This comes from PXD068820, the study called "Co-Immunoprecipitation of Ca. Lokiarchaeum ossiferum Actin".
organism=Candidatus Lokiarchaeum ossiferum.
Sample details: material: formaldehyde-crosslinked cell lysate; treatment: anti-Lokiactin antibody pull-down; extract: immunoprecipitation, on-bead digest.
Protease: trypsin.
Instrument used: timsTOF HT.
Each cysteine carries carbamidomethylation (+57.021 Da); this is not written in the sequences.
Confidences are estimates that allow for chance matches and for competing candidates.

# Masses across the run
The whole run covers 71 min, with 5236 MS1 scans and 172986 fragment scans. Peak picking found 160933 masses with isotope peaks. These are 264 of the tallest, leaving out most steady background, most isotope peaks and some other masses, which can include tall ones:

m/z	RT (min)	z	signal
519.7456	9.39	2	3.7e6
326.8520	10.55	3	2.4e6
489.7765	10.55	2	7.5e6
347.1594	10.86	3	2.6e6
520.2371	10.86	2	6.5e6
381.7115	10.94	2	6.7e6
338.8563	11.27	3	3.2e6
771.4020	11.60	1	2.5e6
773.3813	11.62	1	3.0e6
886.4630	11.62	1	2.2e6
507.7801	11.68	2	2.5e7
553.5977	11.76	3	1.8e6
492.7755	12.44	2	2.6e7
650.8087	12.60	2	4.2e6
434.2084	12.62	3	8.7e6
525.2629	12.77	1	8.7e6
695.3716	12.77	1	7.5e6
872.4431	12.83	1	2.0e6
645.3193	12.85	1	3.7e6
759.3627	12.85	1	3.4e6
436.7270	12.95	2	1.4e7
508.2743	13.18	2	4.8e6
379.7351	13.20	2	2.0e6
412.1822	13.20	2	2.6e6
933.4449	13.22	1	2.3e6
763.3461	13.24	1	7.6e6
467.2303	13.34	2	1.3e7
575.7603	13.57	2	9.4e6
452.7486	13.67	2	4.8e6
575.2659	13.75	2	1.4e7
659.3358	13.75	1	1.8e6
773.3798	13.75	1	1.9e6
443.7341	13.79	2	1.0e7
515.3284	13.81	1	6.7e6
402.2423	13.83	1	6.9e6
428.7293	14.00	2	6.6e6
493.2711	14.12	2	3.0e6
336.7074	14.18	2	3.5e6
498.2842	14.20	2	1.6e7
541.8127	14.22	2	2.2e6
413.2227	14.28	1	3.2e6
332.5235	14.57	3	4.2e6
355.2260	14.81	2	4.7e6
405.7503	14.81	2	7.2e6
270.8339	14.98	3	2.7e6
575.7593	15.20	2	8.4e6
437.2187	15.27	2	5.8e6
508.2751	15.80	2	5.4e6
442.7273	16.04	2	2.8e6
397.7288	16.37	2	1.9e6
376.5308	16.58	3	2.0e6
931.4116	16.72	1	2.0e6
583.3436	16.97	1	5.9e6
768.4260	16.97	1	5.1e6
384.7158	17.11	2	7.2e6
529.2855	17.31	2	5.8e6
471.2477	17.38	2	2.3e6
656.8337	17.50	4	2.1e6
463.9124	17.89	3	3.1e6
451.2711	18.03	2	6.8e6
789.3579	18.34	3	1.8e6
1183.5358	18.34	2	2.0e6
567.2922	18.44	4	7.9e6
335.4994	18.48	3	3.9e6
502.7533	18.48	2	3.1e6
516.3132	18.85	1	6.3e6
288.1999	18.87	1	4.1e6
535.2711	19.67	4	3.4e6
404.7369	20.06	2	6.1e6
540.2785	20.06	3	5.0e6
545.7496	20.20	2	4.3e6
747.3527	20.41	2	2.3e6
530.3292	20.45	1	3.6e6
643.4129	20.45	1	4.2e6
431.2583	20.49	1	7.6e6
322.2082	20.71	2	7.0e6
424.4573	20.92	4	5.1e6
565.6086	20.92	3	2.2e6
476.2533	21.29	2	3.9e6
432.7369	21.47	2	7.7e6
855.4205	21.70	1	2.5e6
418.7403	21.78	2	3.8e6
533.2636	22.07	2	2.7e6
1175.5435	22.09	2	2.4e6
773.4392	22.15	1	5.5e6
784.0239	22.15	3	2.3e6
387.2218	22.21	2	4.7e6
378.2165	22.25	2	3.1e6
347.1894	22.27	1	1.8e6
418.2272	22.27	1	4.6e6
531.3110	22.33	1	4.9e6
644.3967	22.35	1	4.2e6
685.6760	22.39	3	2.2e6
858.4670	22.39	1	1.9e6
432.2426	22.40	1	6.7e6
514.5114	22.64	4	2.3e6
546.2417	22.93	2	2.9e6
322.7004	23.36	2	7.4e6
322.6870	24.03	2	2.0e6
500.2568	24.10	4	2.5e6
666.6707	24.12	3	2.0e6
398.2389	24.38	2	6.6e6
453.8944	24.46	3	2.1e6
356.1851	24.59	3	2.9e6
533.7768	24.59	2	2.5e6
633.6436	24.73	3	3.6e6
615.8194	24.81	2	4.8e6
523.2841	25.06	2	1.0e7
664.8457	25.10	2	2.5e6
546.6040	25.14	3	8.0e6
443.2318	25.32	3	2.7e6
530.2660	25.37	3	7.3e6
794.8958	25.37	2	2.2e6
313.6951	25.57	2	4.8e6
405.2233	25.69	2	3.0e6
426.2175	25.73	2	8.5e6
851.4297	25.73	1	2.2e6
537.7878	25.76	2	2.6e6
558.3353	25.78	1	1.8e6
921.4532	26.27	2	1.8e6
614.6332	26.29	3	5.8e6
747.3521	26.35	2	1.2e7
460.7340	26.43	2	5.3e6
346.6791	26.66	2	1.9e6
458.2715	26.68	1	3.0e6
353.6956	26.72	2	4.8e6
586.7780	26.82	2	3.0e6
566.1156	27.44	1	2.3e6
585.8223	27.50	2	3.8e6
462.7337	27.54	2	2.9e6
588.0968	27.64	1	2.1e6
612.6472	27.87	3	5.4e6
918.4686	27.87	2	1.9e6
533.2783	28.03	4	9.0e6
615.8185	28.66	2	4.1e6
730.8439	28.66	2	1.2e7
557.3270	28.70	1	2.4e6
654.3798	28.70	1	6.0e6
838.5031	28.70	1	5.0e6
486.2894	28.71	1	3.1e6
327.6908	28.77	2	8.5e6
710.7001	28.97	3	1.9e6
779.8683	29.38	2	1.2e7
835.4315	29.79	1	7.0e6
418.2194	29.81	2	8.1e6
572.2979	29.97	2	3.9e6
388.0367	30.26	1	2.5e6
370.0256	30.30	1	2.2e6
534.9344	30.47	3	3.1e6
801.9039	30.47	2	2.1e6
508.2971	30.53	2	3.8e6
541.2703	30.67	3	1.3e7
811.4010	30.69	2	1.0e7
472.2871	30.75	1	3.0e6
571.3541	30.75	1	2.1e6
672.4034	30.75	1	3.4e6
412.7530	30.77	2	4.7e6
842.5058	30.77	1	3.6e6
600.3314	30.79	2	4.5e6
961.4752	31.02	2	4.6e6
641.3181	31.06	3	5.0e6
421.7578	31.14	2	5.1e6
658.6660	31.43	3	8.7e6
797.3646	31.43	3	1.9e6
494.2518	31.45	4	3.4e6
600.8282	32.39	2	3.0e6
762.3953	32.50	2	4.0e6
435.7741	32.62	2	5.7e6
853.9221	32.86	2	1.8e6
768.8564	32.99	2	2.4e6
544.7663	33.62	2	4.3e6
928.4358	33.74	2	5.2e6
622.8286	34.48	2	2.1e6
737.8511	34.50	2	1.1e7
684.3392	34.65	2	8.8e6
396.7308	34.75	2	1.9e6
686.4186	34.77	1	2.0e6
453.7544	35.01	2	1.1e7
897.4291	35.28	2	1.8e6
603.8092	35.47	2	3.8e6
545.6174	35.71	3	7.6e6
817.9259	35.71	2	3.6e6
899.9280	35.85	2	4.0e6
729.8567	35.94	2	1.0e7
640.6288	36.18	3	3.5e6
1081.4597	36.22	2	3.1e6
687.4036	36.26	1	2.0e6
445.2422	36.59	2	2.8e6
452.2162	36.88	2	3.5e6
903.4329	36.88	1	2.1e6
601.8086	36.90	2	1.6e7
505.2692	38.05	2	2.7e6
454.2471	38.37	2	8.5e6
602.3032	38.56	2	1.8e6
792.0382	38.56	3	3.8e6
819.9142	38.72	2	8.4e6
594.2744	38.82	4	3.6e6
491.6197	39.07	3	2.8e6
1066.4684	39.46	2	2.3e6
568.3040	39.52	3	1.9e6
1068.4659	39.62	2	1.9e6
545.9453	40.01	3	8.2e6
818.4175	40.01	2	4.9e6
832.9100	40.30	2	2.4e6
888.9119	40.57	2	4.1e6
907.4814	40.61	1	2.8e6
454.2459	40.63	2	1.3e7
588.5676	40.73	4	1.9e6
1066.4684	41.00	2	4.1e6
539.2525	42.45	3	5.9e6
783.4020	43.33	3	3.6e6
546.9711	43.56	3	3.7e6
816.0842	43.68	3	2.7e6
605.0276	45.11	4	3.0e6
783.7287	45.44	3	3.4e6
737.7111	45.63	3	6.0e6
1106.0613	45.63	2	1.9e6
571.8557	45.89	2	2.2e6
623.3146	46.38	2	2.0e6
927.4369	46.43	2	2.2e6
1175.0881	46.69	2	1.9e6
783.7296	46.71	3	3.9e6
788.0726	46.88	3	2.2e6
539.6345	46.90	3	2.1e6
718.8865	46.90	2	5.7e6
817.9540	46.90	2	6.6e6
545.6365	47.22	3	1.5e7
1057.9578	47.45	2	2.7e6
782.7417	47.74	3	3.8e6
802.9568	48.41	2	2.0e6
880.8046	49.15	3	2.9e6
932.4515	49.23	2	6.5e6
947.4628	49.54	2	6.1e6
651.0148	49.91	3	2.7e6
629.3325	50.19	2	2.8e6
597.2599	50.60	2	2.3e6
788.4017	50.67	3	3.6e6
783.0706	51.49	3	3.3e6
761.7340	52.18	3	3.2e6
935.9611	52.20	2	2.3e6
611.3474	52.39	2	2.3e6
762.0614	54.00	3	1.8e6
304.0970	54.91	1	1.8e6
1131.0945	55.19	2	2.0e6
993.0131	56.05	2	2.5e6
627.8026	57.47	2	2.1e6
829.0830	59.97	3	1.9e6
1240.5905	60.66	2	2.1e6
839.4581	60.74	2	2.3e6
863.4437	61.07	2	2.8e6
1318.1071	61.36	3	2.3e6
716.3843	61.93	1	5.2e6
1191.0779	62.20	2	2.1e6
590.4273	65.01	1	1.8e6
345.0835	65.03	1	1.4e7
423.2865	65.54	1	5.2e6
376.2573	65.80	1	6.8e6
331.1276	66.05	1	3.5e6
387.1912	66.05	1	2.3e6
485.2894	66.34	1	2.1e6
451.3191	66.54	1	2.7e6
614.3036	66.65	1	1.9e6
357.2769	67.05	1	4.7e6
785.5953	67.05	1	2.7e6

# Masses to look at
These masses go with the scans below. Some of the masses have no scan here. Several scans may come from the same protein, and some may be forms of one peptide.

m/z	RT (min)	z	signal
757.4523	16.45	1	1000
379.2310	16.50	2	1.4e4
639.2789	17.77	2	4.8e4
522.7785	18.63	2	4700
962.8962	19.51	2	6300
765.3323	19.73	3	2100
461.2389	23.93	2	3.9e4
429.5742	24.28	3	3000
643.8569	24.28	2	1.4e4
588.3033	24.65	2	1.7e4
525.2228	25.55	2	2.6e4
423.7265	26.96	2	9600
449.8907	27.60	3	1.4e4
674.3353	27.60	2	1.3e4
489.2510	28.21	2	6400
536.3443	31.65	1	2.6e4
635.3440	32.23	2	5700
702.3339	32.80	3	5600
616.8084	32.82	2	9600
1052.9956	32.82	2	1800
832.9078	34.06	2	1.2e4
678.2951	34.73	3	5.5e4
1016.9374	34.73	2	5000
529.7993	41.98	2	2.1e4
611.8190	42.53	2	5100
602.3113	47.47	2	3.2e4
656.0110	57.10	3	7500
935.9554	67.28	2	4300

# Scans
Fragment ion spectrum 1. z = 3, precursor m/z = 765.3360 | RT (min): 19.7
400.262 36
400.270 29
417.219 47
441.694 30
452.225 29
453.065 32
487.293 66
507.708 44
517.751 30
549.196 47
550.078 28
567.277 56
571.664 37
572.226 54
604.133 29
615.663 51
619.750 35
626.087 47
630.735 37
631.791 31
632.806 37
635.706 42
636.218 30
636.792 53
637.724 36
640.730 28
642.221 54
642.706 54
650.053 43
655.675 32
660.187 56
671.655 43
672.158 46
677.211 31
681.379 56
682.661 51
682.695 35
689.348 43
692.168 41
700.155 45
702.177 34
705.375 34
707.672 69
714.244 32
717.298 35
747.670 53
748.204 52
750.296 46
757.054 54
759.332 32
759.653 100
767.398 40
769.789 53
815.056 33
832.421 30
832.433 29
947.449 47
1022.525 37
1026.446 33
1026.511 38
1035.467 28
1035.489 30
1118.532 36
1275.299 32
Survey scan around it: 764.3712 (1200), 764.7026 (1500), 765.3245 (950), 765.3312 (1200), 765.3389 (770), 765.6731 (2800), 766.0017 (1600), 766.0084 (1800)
Candidates:
- KDENSDDEVEVSDESESPRK 0.90
Assignments: [(400.270, "y3"), (487.293, "y4"), (507.708, "b9-H2O^2"), (517.751, "y9^2"), (567.277, "y10^2"), (572.226, "b10-H2O^2"), (631.791, "y11^2"), (759.332, "p-H2O^3"), (759.653, "p-NH3^3"), (832.421, "y7"), (947.449, "y8")]

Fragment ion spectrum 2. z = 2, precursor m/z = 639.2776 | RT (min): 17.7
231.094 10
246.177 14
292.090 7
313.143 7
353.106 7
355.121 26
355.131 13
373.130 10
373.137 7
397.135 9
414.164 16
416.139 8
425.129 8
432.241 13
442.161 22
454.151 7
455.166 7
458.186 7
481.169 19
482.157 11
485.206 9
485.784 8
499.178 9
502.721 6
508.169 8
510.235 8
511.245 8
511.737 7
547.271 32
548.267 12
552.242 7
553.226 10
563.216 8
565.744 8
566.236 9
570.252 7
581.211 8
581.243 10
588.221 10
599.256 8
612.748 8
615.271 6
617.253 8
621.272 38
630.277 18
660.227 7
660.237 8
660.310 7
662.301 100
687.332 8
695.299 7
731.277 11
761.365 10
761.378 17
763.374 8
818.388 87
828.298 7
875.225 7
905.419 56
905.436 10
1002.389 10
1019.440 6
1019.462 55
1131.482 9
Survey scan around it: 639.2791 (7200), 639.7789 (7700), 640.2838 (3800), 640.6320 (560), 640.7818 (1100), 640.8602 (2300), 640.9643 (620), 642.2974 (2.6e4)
Candidates:
- EENSGVDDADVK 0.99
Assignments: [(231.094, "a2"), (355.121, "b3-H2O"), (373.137, "b3"), (432.241, "y4"), (499.178, "b5-H2O"), (510.235, "y10^2"), (547.271, "y5"), (565.744, "y11-H2O^2"), (566.236, "y11-NH3^2"), (630.277, "p-H2O^2"), (662.301, "y6"), (731.277, "b7"), (761.365, "y7"), (818.388, "y8"), (828.298, "b8-H2O"), (905.419, "y9"), (1019.462, "y10"), (1131.482, "y11-NH3")]

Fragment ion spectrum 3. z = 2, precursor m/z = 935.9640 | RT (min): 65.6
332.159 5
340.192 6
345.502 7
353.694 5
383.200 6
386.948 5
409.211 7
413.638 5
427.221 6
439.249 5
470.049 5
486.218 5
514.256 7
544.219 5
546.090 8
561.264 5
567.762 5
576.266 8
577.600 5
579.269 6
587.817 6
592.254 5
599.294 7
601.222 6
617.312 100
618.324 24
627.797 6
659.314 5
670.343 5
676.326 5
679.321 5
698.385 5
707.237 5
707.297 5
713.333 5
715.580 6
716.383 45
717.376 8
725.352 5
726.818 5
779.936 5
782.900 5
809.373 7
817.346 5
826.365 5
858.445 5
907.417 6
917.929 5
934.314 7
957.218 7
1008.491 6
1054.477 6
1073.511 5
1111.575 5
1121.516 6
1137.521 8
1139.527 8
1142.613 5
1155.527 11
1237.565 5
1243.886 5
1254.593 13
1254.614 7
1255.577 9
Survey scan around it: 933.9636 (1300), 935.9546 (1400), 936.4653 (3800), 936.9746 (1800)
Candidates: unassigned

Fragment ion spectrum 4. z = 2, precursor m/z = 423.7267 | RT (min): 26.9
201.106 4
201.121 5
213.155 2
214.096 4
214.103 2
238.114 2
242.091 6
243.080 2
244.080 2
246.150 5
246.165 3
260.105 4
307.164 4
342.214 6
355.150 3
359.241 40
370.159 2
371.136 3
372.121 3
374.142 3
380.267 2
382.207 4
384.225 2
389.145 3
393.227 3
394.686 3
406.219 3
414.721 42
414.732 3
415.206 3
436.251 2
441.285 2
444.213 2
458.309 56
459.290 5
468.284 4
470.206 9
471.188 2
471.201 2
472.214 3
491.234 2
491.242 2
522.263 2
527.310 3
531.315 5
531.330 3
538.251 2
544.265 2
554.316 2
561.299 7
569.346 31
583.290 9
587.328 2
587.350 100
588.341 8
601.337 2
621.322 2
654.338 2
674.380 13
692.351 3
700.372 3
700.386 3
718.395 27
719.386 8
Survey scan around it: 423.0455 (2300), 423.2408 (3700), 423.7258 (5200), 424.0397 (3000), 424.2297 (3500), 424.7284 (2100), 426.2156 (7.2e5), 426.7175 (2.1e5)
Candidates:
- QMEVLAR 0.85
Assignments: [(243.080, "b2-NH3"), (260.105, "b2"), (342.214, "y3-NH3"), (359.241, "y3"), (371.136, "b3-H2O"), (372.121, "b3-NH3"), (389.145, "b3"), (414.721, "p-H2O^2"), (441.285, "y4-NH3"), (458.309, "y4"), (470.206, "b4-H2O"), (471.188, "b4-NH3"), (569.346, "y5-H2O"), (583.290, "b5-H2O"), (587.350, "y5"), (654.338, "b6-H2O"), (700.386, "y6-H2O"), (718.395, "y6")]

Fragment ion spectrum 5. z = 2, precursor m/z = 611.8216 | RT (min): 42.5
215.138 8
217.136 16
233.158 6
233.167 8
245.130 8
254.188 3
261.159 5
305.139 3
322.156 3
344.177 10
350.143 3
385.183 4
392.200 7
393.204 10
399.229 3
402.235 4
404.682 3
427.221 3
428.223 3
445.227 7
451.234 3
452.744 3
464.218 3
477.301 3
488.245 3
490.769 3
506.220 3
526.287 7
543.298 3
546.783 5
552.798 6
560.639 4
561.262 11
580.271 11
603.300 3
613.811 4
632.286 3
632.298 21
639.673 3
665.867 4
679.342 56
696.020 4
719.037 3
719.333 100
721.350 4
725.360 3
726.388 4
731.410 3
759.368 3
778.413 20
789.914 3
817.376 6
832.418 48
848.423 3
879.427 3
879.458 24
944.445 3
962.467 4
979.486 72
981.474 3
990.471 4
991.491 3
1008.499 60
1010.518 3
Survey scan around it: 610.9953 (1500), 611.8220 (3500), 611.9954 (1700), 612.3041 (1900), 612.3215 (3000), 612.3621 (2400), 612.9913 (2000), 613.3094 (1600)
Candidates:
- TLETVVEFER 0.99
Assignments: [(215.138, "b2"), (344.177, "b3"), (427.221, "b4-H2O"), (445.227, "b4"), (451.234, "y3"), (526.287, "b5-H2O"), (580.271, "y4"), (603.300, "p-NH3^2"), (679.342, "y5"), (778.413, "y6"), (879.458, "y7"), (990.471, "y8-H2O"), (991.491, "y8-NH3"), (1008.499, "y8")]
Further peaks fit a co-eluting peptide: MIFISAAEGER, 2+, precursor 612.31. Ions: b2 245.130, b3 392.200, y5 561.262, y6 632.298, y7 719.333, y8 832.418, y9 979.486

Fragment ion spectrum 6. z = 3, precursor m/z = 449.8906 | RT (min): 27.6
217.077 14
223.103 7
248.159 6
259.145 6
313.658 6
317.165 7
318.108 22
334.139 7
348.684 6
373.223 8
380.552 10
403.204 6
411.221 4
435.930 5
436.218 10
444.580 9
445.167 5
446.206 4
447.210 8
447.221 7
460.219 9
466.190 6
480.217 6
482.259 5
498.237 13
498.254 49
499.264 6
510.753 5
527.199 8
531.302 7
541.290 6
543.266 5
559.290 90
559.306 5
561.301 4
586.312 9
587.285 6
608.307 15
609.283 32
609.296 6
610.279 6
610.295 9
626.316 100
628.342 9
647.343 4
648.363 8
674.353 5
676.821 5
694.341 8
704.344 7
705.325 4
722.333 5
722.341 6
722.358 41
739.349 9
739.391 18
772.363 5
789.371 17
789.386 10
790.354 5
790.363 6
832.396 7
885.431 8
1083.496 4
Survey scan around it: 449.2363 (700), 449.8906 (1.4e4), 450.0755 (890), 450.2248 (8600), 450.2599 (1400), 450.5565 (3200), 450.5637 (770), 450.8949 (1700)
Candidates:
- KMGELYQSYTK 0.99
Assignments: [(248.159, "y2"), (313.658, "y5^2"), (317.165, "b3"), (318.108, "int MGE"), (411.221, "y3"), (446.206, "b4"), (460.219, "b8-H2O^2"), (498.254, "y4"), (541.290, "b5-H2O"), (559.290, "b5"), (608.307, "y5-H2O"), (609.283, "y5-NH3"), (610.279, "y10^2"), (626.316, "y5"), (704.344, "b6-H2O"), (705.325, "b6-NH3"), (722.358, "b6"), (772.363, "y6-NH3"), (789.371, "y6"), (832.396, "b7-H2O"), (885.431, "y7-NH3"), (1083.496, "b9-NH3")]

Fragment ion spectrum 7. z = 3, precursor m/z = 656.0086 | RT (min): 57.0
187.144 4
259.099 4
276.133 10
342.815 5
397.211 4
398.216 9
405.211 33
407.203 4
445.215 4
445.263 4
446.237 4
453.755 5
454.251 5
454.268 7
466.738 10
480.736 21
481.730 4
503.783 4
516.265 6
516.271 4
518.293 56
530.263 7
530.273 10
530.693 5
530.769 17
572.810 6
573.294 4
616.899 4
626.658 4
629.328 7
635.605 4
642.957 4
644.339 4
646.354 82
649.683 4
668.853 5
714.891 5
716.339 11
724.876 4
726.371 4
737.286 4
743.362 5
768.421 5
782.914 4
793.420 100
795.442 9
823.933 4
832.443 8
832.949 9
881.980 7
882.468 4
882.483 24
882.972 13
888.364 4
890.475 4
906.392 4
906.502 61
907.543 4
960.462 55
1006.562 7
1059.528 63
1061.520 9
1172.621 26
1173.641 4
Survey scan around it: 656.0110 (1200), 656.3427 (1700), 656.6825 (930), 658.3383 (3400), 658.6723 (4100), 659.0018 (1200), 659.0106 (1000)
Candidates:
- AMVEREPFVIFQLTER with an M+1 precursor 0.90
Assignments: [(276.133, "int FQ"), (397.211, "y6^2"), (405.211, "y3"), (407.203, "b7^2"), (453.755, "y7^2"), (480.736, "b8^2"), (518.293, "y4"), (530.273, "b9^2"), (629.328, "y5-NH3"), (646.354, "y5"), (649.683, "p-H2O^3"), (716.339, "b6"), (793.420, "y6"), (823.933, "y13-NH3^2"), (832.443, "y13^2"), (832.949, "y13^2 iso1"), (881.980, "y14^2"), (882.483, "y14^2 iso1"), (906.502, "y7"), (960.462, "b8"), (1059.528, "b9"), (1172.621, "b10")]

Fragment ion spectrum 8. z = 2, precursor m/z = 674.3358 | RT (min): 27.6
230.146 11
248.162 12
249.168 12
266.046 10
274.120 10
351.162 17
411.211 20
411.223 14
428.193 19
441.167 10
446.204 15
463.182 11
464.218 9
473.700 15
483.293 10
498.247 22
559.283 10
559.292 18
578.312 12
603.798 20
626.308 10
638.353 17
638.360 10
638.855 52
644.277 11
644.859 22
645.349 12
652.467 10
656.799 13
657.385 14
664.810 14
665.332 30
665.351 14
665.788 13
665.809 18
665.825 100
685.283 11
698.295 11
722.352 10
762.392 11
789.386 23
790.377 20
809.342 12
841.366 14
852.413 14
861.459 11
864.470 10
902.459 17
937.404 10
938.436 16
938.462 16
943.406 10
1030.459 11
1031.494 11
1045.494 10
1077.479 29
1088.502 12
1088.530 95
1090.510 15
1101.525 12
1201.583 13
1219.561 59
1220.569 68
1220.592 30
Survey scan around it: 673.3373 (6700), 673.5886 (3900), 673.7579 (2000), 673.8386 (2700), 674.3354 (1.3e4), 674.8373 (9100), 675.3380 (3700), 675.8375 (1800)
Same neutral mass as scan 6, in a different charge state and at about the same time. Recurring here: that scan's b4, b5, b6, y2, y3, y4, y5 and y6.
Candidates:
- KMGELYQSYTK 0.99
Assignments: [(230.146, "y2-H2O"), (248.162, "y2"), (411.223, "y3"), (428.193, "b4-H2O"), (446.204, "b4"), (498.247, "y4"), (559.292, "b5"), (626.308, "y5"), (665.332, "p-H2O^2"), (665.825, "p-NH3^2"), (722.352, "b6"), (789.386, "y6"), (902.459, "y7"), (1031.494, "y8"), (1088.530, "y9"), (1219.561, "y10"), (1220.569, "y10 iso1")]

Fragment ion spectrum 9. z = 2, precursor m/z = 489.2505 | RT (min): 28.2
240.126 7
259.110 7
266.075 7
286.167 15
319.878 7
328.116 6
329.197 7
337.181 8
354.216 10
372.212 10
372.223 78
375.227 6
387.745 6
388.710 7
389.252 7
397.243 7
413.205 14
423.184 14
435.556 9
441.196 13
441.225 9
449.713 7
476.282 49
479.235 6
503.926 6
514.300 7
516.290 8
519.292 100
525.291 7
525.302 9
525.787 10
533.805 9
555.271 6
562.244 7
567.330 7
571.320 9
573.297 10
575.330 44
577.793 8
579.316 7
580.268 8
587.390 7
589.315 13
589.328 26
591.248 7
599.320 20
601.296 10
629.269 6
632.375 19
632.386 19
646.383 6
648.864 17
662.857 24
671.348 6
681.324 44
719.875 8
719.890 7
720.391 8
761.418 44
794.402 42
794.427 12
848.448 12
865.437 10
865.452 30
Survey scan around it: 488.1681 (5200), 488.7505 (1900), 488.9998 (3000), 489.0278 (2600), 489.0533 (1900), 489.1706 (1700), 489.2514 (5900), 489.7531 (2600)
Candidates:
- ESEIFPQK 0.98
Assignments: [(328.116, "b3-H2O"), (354.216, "y3-H2O"), (372.223, "y3"), (441.196, "b4-H2O"), (519.292, "y4"), (632.375, "y5"), (761.418, "y6"), (848.448, "y7")]

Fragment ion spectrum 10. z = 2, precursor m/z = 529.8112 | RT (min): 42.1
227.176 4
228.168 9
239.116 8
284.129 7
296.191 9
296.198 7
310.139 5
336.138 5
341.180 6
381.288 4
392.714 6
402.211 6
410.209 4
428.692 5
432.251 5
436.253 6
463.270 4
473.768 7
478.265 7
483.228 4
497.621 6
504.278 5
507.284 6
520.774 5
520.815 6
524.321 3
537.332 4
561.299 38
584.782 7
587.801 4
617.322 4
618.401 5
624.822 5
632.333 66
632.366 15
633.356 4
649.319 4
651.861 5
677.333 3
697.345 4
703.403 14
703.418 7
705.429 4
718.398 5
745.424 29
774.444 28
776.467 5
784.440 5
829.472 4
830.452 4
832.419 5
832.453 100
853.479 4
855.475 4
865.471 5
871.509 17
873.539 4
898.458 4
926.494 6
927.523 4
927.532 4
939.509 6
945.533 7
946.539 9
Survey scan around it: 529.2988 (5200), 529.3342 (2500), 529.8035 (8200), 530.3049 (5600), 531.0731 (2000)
Candidates:
- LISIAGSLER 0.99
Assignments: [(227.176, "b2"), (296.198, "b3-H2O"), (504.278, "y4"), (520.815, "p-H2O^2"), (537.332, "b6-H2O"), (561.299, "y5"), (632.333, "y6"), (745.424, "y7"), (832.453, "y8"), (927.523, "y9-H2O"), (945.533, "y9"), (946.539, "y9 iso1")]

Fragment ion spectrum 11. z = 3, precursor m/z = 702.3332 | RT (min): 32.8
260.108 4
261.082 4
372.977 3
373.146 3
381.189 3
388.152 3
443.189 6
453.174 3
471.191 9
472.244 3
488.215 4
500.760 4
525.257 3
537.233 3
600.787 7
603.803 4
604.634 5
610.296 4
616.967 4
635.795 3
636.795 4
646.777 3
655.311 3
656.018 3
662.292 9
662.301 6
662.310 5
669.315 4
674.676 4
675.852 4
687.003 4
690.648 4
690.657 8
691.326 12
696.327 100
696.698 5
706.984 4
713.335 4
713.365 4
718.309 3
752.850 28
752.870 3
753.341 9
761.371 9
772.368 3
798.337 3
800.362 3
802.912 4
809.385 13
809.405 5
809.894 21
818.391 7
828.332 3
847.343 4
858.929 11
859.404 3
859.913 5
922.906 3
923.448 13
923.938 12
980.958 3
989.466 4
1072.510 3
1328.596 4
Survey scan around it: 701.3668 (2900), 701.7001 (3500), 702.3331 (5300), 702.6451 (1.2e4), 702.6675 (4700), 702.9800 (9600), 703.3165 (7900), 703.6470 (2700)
Compared with scan 2, this peptide measures about 827.44 Da heavier. The peaks in common include scan 2's y6, y7 and y8.
Candidates:
- QMEVLAREENSGVDDADVK 0.90
Assignments: [(260.108, "b2"), (381.189, "y7^2"), (471.191, "b4-NH3"), (488.215, "b4"), (600.787, "b10^2"), (635.795, "b11-NH3^2"), (655.311, "b6-NH3"), (662.301, "y6"), (696.327, "p-H2O^3"), (752.850, "y14^2"), (761.371, "y7"), (809.385, "y15^2"), (818.391, "y8"), (858.929, "y16^2"), (923.448, "y17^2")]

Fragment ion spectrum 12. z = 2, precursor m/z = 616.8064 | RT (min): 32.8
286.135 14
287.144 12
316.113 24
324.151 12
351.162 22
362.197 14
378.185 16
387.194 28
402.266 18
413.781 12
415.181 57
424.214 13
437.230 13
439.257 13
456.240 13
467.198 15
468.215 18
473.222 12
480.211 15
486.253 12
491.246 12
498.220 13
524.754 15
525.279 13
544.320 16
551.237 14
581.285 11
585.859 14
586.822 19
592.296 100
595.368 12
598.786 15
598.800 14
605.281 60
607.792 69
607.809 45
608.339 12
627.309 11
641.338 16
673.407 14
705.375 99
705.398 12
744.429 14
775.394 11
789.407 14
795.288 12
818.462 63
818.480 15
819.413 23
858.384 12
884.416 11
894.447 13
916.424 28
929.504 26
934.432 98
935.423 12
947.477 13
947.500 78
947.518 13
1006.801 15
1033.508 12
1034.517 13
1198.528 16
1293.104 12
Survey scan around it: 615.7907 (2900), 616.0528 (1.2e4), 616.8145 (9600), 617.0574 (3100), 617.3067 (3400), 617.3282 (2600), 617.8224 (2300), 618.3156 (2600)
Candidates:
- QAVDTIDDLDK 0.99
Assignments: [(473.222, "y4-NH3"), (498.220, "b5-NH3"), (605.281, "y5"), (819.413, "y7"), (858.384, "b8"), (916.424, "y8-H2O"), (934.432, "y8"), (1033.508, "y9"), (1034.517, "y9 iso1")]

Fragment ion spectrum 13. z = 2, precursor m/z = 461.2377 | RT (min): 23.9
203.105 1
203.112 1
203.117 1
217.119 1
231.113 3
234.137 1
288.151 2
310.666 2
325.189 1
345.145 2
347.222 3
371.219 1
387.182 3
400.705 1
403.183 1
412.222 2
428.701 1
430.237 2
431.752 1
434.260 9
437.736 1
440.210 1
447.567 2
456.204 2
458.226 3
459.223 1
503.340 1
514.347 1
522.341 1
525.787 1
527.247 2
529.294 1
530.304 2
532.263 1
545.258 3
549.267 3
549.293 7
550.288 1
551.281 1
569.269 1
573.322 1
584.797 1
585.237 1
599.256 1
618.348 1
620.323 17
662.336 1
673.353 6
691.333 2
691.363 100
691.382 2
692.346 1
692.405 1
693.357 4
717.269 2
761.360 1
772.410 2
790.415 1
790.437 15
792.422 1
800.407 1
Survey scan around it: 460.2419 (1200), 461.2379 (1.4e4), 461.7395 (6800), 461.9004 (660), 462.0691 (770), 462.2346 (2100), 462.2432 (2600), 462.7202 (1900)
Candidates:
- MVAADSLSK 0.99
Assignments: [(203.117, "a2"), (217.119, "y2-NH3"), (231.113, "b2"), (310.666, "y6^2"), (403.183, "int DSLS"), (434.260, "y4"), (532.263, "y5-NH3"), (549.293, "y5"), (620.323, "y6"), (673.353, "y7-H2O"), (691.363, "y7"), (772.410, "y8-H2O"), (790.437, "y8")]

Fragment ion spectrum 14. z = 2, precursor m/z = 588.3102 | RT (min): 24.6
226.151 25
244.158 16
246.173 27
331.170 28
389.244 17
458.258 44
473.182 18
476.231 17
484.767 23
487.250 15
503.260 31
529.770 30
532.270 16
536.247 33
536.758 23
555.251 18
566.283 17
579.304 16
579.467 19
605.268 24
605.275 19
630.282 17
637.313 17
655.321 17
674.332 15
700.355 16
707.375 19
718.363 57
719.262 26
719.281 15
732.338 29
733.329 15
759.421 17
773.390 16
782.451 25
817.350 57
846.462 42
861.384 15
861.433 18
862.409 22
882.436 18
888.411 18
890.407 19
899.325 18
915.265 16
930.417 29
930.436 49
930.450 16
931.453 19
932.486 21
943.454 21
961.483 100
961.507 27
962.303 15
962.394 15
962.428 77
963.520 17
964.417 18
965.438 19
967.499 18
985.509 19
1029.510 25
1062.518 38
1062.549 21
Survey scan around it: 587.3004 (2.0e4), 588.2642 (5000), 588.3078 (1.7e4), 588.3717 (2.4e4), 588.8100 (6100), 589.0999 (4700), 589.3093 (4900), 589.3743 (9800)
Candidates:
- ITDKLEDDVK 0.99
Assignments: [(458.258, "b4"), (476.231, "y4"), (579.304, "p-H2O^2"), (605.275, "y5"), (700.355, "y6-H2O"), (718.363, "y6"), (846.462, "y7"), (930.436, "b8"), (961.483, "y8"), (1029.510, "b9"), (1062.518, "y9")]

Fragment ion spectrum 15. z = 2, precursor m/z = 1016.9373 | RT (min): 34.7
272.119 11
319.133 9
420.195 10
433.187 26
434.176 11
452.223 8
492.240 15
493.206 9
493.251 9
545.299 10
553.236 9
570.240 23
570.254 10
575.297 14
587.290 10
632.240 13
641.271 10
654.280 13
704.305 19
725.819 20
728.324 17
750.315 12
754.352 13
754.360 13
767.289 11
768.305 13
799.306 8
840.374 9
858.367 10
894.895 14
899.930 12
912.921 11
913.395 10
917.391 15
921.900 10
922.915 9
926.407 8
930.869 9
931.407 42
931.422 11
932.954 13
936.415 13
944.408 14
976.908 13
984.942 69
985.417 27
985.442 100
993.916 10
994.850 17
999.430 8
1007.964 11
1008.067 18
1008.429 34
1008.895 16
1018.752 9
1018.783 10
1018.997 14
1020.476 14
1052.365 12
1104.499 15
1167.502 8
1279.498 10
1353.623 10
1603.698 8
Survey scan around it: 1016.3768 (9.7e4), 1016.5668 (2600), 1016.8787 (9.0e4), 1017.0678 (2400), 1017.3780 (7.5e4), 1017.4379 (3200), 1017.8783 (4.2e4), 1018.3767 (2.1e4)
Candidates:
- GDVFTCSVM(ox)HEALHNHY 0.98
Assignments: [(272.119, "b3"), (433.187, "y3"), (570.240, "y4"), (754.360, "y6"), (767.289, "b7"), (917.391, "b16-H2O^2"), (921.900, "y15-H2O^2"), (926.407, "b16^2"), (984.942, "p-CH4SO^2"), (985.442, "p-CH4SO^2 iso1"), (1008.429, "p-NH3^2"), (1020.476, "y8"), (1167.502, "y9"), (1279.498, "b11"), (1353.623, "y11")]

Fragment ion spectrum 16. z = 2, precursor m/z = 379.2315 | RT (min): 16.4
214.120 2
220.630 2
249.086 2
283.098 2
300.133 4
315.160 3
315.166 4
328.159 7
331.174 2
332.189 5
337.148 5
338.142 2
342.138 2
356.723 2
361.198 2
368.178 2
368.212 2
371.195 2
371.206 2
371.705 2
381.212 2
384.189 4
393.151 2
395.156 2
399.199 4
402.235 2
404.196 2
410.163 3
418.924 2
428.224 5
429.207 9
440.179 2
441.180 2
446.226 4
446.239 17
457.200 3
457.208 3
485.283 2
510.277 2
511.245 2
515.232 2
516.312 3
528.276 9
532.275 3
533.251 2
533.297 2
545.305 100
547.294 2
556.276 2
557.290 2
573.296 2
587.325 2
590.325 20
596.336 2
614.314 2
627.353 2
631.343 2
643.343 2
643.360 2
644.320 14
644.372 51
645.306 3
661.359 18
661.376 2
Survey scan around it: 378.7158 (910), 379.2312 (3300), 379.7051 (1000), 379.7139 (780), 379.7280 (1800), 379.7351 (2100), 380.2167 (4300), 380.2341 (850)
Candidates:
- LVVNNAK 0.85
Assignments: [(214.120, "int VN"), (300.133, "int NNA"), (315.166, "y3-NH3"), (328.159, "int VNN"), (332.189, "y3"), (399.199, "int VNNA"), (428.224, "y4-H2O"), (429.207, "y4-NH3"), (446.239, "y4"), (528.276, "y5-NH3"), (545.305, "y5"), (627.353, "y6-NH3"), (644.372, "y6")]

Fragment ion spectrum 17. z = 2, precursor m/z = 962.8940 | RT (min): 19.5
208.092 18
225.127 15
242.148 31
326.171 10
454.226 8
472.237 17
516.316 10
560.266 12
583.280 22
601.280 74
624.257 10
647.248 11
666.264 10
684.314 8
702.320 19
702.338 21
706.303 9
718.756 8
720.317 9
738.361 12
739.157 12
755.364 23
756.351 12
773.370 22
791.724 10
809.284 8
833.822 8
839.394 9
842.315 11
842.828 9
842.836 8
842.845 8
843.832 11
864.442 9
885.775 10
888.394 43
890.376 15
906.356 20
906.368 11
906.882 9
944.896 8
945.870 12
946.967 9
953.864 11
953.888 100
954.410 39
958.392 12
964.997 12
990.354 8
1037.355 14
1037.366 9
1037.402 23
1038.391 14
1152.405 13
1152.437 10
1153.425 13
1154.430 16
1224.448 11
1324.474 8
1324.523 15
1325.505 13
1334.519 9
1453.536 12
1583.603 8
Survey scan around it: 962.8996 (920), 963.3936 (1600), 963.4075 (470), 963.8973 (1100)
Candidates:
- LQTEETADSDEDDEEAK 0.99
Assignments: [(225.127, "b2-NH3"), (242.148, "b2"), (326.171, "b3-NH3"), (454.226, "b4-H2O"), (472.237, "b4"), (583.280, "b5-H2O"), (601.280, "b5"), (684.314, "b6-H2O"), (702.338, "b6"), (706.303, "y6"), (718.756, "y13-NH3^2"), (755.364, "b7-H2O"), (756.351, "b7-NH3"), (773.370, "b7"), (833.822, "y15-NH3^2"), (842.315, "y15^2"), (888.394, "b8"), (906.356, "y16^2"), (953.888, "p-H2O^2"), (958.392, "b9-NH3"), (1037.402, "y9"), (1152.405, "y10"), (1324.523, "y12"), (1334.519, "b12"), (1453.536, "y13")]

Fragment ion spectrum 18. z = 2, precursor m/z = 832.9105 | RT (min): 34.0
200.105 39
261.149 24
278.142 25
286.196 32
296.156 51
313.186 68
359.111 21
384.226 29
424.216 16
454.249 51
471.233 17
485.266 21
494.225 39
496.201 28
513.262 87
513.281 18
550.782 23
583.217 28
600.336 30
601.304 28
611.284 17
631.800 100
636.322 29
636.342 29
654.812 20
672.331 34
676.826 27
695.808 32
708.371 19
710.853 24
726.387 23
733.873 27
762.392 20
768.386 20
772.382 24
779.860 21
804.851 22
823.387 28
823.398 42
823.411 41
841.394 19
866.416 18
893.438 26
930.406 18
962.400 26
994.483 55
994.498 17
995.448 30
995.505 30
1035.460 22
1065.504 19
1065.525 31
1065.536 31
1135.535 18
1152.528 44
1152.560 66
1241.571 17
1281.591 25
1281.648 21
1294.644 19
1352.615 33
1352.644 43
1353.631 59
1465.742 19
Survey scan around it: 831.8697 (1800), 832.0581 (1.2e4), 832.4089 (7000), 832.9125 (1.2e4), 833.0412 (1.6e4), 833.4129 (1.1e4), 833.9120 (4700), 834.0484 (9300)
Candidates:
- AQIAESATQEDFQVK 0.99
Assignments: [(200.105, "b2"), (296.156, "b3-NH3"), (313.186, "b3"), (384.226, "b4"), (513.262, "b5"), (636.342, "y5"), (676.826, "y12^2"), (772.382, "b8"), (893.438, "y7"), (994.483, "y8"), (1065.525, "y9"), (1135.535, "y10-NH3"), (1152.560, "y10"), (1281.591, "y11"), (1352.644, "y12"), (1465.742, "y13")]

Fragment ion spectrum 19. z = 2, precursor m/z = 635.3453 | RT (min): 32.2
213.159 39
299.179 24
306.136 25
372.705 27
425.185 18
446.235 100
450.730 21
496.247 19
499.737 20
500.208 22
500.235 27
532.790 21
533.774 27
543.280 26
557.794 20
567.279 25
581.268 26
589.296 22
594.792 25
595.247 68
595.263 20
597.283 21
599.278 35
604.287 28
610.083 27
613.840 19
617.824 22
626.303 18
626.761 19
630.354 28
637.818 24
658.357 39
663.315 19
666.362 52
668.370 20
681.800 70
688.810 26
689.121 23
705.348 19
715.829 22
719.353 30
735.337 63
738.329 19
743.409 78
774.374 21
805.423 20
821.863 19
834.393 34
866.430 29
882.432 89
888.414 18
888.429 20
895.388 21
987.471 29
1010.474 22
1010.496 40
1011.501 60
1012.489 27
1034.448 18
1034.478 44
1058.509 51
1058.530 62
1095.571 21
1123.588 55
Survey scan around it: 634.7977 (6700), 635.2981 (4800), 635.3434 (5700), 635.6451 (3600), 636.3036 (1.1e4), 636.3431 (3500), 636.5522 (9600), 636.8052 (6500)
Candidates:
- (pyro)-QRVAEVTDQIK 0.90
Assignments: [(567.279, "b5"), (666.362, "b6"), (882.432, "b8"), (1010.496, "b9"), (1123.588, "b10")]

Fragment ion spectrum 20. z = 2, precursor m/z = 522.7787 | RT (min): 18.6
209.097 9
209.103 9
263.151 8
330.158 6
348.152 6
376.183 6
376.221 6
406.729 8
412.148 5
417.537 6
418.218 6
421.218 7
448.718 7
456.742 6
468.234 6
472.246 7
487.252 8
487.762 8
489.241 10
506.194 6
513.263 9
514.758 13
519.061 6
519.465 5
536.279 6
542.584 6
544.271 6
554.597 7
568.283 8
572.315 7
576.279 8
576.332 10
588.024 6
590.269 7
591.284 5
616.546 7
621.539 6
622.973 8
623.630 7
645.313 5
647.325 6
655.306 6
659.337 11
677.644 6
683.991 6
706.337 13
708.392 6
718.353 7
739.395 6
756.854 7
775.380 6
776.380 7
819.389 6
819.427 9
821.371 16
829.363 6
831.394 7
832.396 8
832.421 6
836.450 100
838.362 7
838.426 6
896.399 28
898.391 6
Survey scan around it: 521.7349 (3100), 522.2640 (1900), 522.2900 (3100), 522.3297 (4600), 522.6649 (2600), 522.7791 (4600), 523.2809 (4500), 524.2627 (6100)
Candidates:
- AHPYSLTQK 0.98
Assignments: [(209.103, "b2"), (348.152, "int PYS"), (376.221, "y3"), (487.252, "y8^2"), (576.332, "y5"), (739.395, "y6"), (819.427, "y7-NH3"), (836.450, "y7")]

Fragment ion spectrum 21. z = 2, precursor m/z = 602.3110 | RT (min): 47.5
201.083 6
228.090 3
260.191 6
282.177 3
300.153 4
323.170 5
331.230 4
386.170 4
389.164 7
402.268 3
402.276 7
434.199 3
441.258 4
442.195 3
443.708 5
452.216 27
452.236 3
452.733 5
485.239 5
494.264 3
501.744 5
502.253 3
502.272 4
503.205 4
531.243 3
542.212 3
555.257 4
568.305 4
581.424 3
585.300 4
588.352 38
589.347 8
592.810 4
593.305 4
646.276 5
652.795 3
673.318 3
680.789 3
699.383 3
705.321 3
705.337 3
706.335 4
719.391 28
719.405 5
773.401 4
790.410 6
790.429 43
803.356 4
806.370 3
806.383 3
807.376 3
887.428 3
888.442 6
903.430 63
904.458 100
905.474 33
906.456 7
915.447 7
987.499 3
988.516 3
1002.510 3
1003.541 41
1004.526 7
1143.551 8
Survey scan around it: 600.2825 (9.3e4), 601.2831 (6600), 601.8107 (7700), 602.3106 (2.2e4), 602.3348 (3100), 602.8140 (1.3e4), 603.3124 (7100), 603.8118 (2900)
Candidates:
- AEVNAMWAALK 0.99
Assignments: [(300.153, "b3"), (331.230, "y3"), (389.164, "int AMW"), (402.268, "y4"), (452.733, "y8^2"), (485.239, "b5"), (502.272, "y9^2"), (503.205, "int NAMW"), (588.352, "y5"), (593.305, "p-H2O^2"), (719.391, "y6"), (773.401, "y7-NH3"), (790.429, "y7"), (887.428, "y8-NH3"), (904.458, "y8"), (1003.541, "y9")]

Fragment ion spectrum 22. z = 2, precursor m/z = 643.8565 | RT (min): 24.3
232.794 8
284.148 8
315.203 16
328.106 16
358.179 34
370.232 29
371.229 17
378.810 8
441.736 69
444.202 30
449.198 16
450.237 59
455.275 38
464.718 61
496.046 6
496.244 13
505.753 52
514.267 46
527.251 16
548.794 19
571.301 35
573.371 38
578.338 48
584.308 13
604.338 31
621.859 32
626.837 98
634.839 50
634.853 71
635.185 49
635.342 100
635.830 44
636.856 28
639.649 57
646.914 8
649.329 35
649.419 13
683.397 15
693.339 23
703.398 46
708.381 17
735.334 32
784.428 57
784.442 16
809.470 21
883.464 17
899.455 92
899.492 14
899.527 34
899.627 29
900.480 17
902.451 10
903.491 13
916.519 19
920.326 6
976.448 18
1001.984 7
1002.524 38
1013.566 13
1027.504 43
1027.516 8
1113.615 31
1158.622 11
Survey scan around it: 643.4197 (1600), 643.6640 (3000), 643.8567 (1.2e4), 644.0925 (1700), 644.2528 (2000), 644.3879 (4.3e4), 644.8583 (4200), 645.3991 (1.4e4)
Against scan 19, this peptide measures about 17.02 Da heavier. Shifted by that mass: that scan's b5 to 584.308, b6 to 683.397, b8 to 899.455, b9 to 1027.516.
Candidates:
- QRVAEVTDQIK 0.99
Assignments: [(284.148, "b5-NH3^2"), (371.229, "y3-NH3"), (450.237, "b8^2"), (455.275, "b4"), (505.753, "b9-NH3^2"), (514.267, "b9^2"), (584.308, "b5"), (604.338, "y5"), (634.853, "p-H2O^2"), (635.342, "p-NH3^2"), (683.397, "b6"), (703.398, "y6"), (784.428, "b7"), (899.455, "b8"), (903.491, "y8"), (1027.516, "b9")]

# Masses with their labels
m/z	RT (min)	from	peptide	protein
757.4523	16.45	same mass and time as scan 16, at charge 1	LVVNNAK	Chromosome partition protein Smc (A0ABY6HUL0)
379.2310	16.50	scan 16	LVVNNAK	Chromosome partition protein Smc (A0ABY6HUL0)
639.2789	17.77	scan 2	EENSGVDDADVK	Chromosome partition protein Smc (A0ABY6HUL0)
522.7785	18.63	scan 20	AHPYSLTQK	DNA topoisomerase 6 subunit B (A0ABY6HPU1)
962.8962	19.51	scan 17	LQTEETADSDEDDEEAK	DNA topoisomerase 6 subunit B (A0ABY6HPU1)
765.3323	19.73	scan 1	KDENSDDEVEVSDESESPRK	DNA topoisomerase 6 subunit B (A0ABY6HPU1)
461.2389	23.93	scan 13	MVAADSLSK	Chromosome partition protein Smc (A0ABY6HUL0)
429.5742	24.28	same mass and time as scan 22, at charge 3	QRVAEVTDQIK	Chromosome partition protein Smc (A0ABY6HUL0)
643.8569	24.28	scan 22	QRVAEVTDQIK	Chromosome partition protein Smc (A0ABY6HUL0)
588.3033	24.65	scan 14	ITDKLEDDVK	DNA topoisomerase 6 subunit B (A0ABY6HPU1)
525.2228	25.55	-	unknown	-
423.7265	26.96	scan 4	QMEVLAR	Chromosome partition protein Smc (A0ABY6HUL0)
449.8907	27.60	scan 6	KMGELYQSYTK	Chromosome partition protein Smc (A0ABY6HUL0)
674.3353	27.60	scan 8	KMGELYQSYTK	Chromosome partition protein Smc (A0ABY6HUL0)
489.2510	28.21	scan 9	ESEIFPQK	DNA topoisomerase 6 subunit B (A0ABY6HPU1)
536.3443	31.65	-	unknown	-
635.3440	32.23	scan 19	(pyro)-QRVAEVTDQIK	Chromosome partition protein Smc (A0ABY6HUL0)
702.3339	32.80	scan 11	QMEVLAREENSGVDDADVK	Chromosome partition protein Smc (A0ABY6HUL0)
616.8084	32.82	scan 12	QAVDTIDDLDK	Nop domain-containing protein (A0ABY6HRD7)
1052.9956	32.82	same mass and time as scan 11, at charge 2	QMEVLAREENSGVDDADVK	Chromosome partition protein Smc (A0ABY6HUL0)
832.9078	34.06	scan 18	AQIAESATQEDFQVK	Nop domain-containing protein (A0ABY6HRD7)
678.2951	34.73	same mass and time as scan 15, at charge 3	GDVFTCSVM(ox)HEALHNHY	-
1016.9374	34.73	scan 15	GDVFTCSVM(ox)HEALHNHY	-
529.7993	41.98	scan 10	LISIAGSLER	Nop domain-containing protein (A0ABY6HRD7)
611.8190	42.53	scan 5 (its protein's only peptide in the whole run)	TLETVVEFER	DUF47 family protein (A0ABY6HSZ2) (rests on one peptide)
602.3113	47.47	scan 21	AEVNAMWAALK	Chromosome partition protein Smc (A0ABY6HUL0)
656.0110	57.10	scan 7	AMVEREPFVIFQLTER with an M+1 precursor	DNA topoisomerase 6 subunit B (A0ABY6HPU1)
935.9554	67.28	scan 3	unknown	-

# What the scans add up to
- Scans 1, 7, 9, 14, 17 and 20: 6 peptides of DNA topoisomerase 6 subunit B (NEF87_001819, A0ABY6HPU1). These scans cover residues 139-155, 187-202, 571-580, 587-595, 658-665 and 948-967 of its 1138 residues.
- Scans 2, 4, 6, 8, 11, 13, 16, 19, 21 and 22: 8 peptides of Chromosome partition protein Smc (NEF87_002546, A0ABY6HUL0). These scans cover residues 39-49, 64-82, 86-96, 125-131, 150-158 and 189-199 of its 206 residues.
- Scans 10, 12 and 18: 3 peptides of Nop domain-containing protein (NEF87_002250, A0ABY6HRD7). These scans cover residues 131-156 and 283-292 of its 481 residues.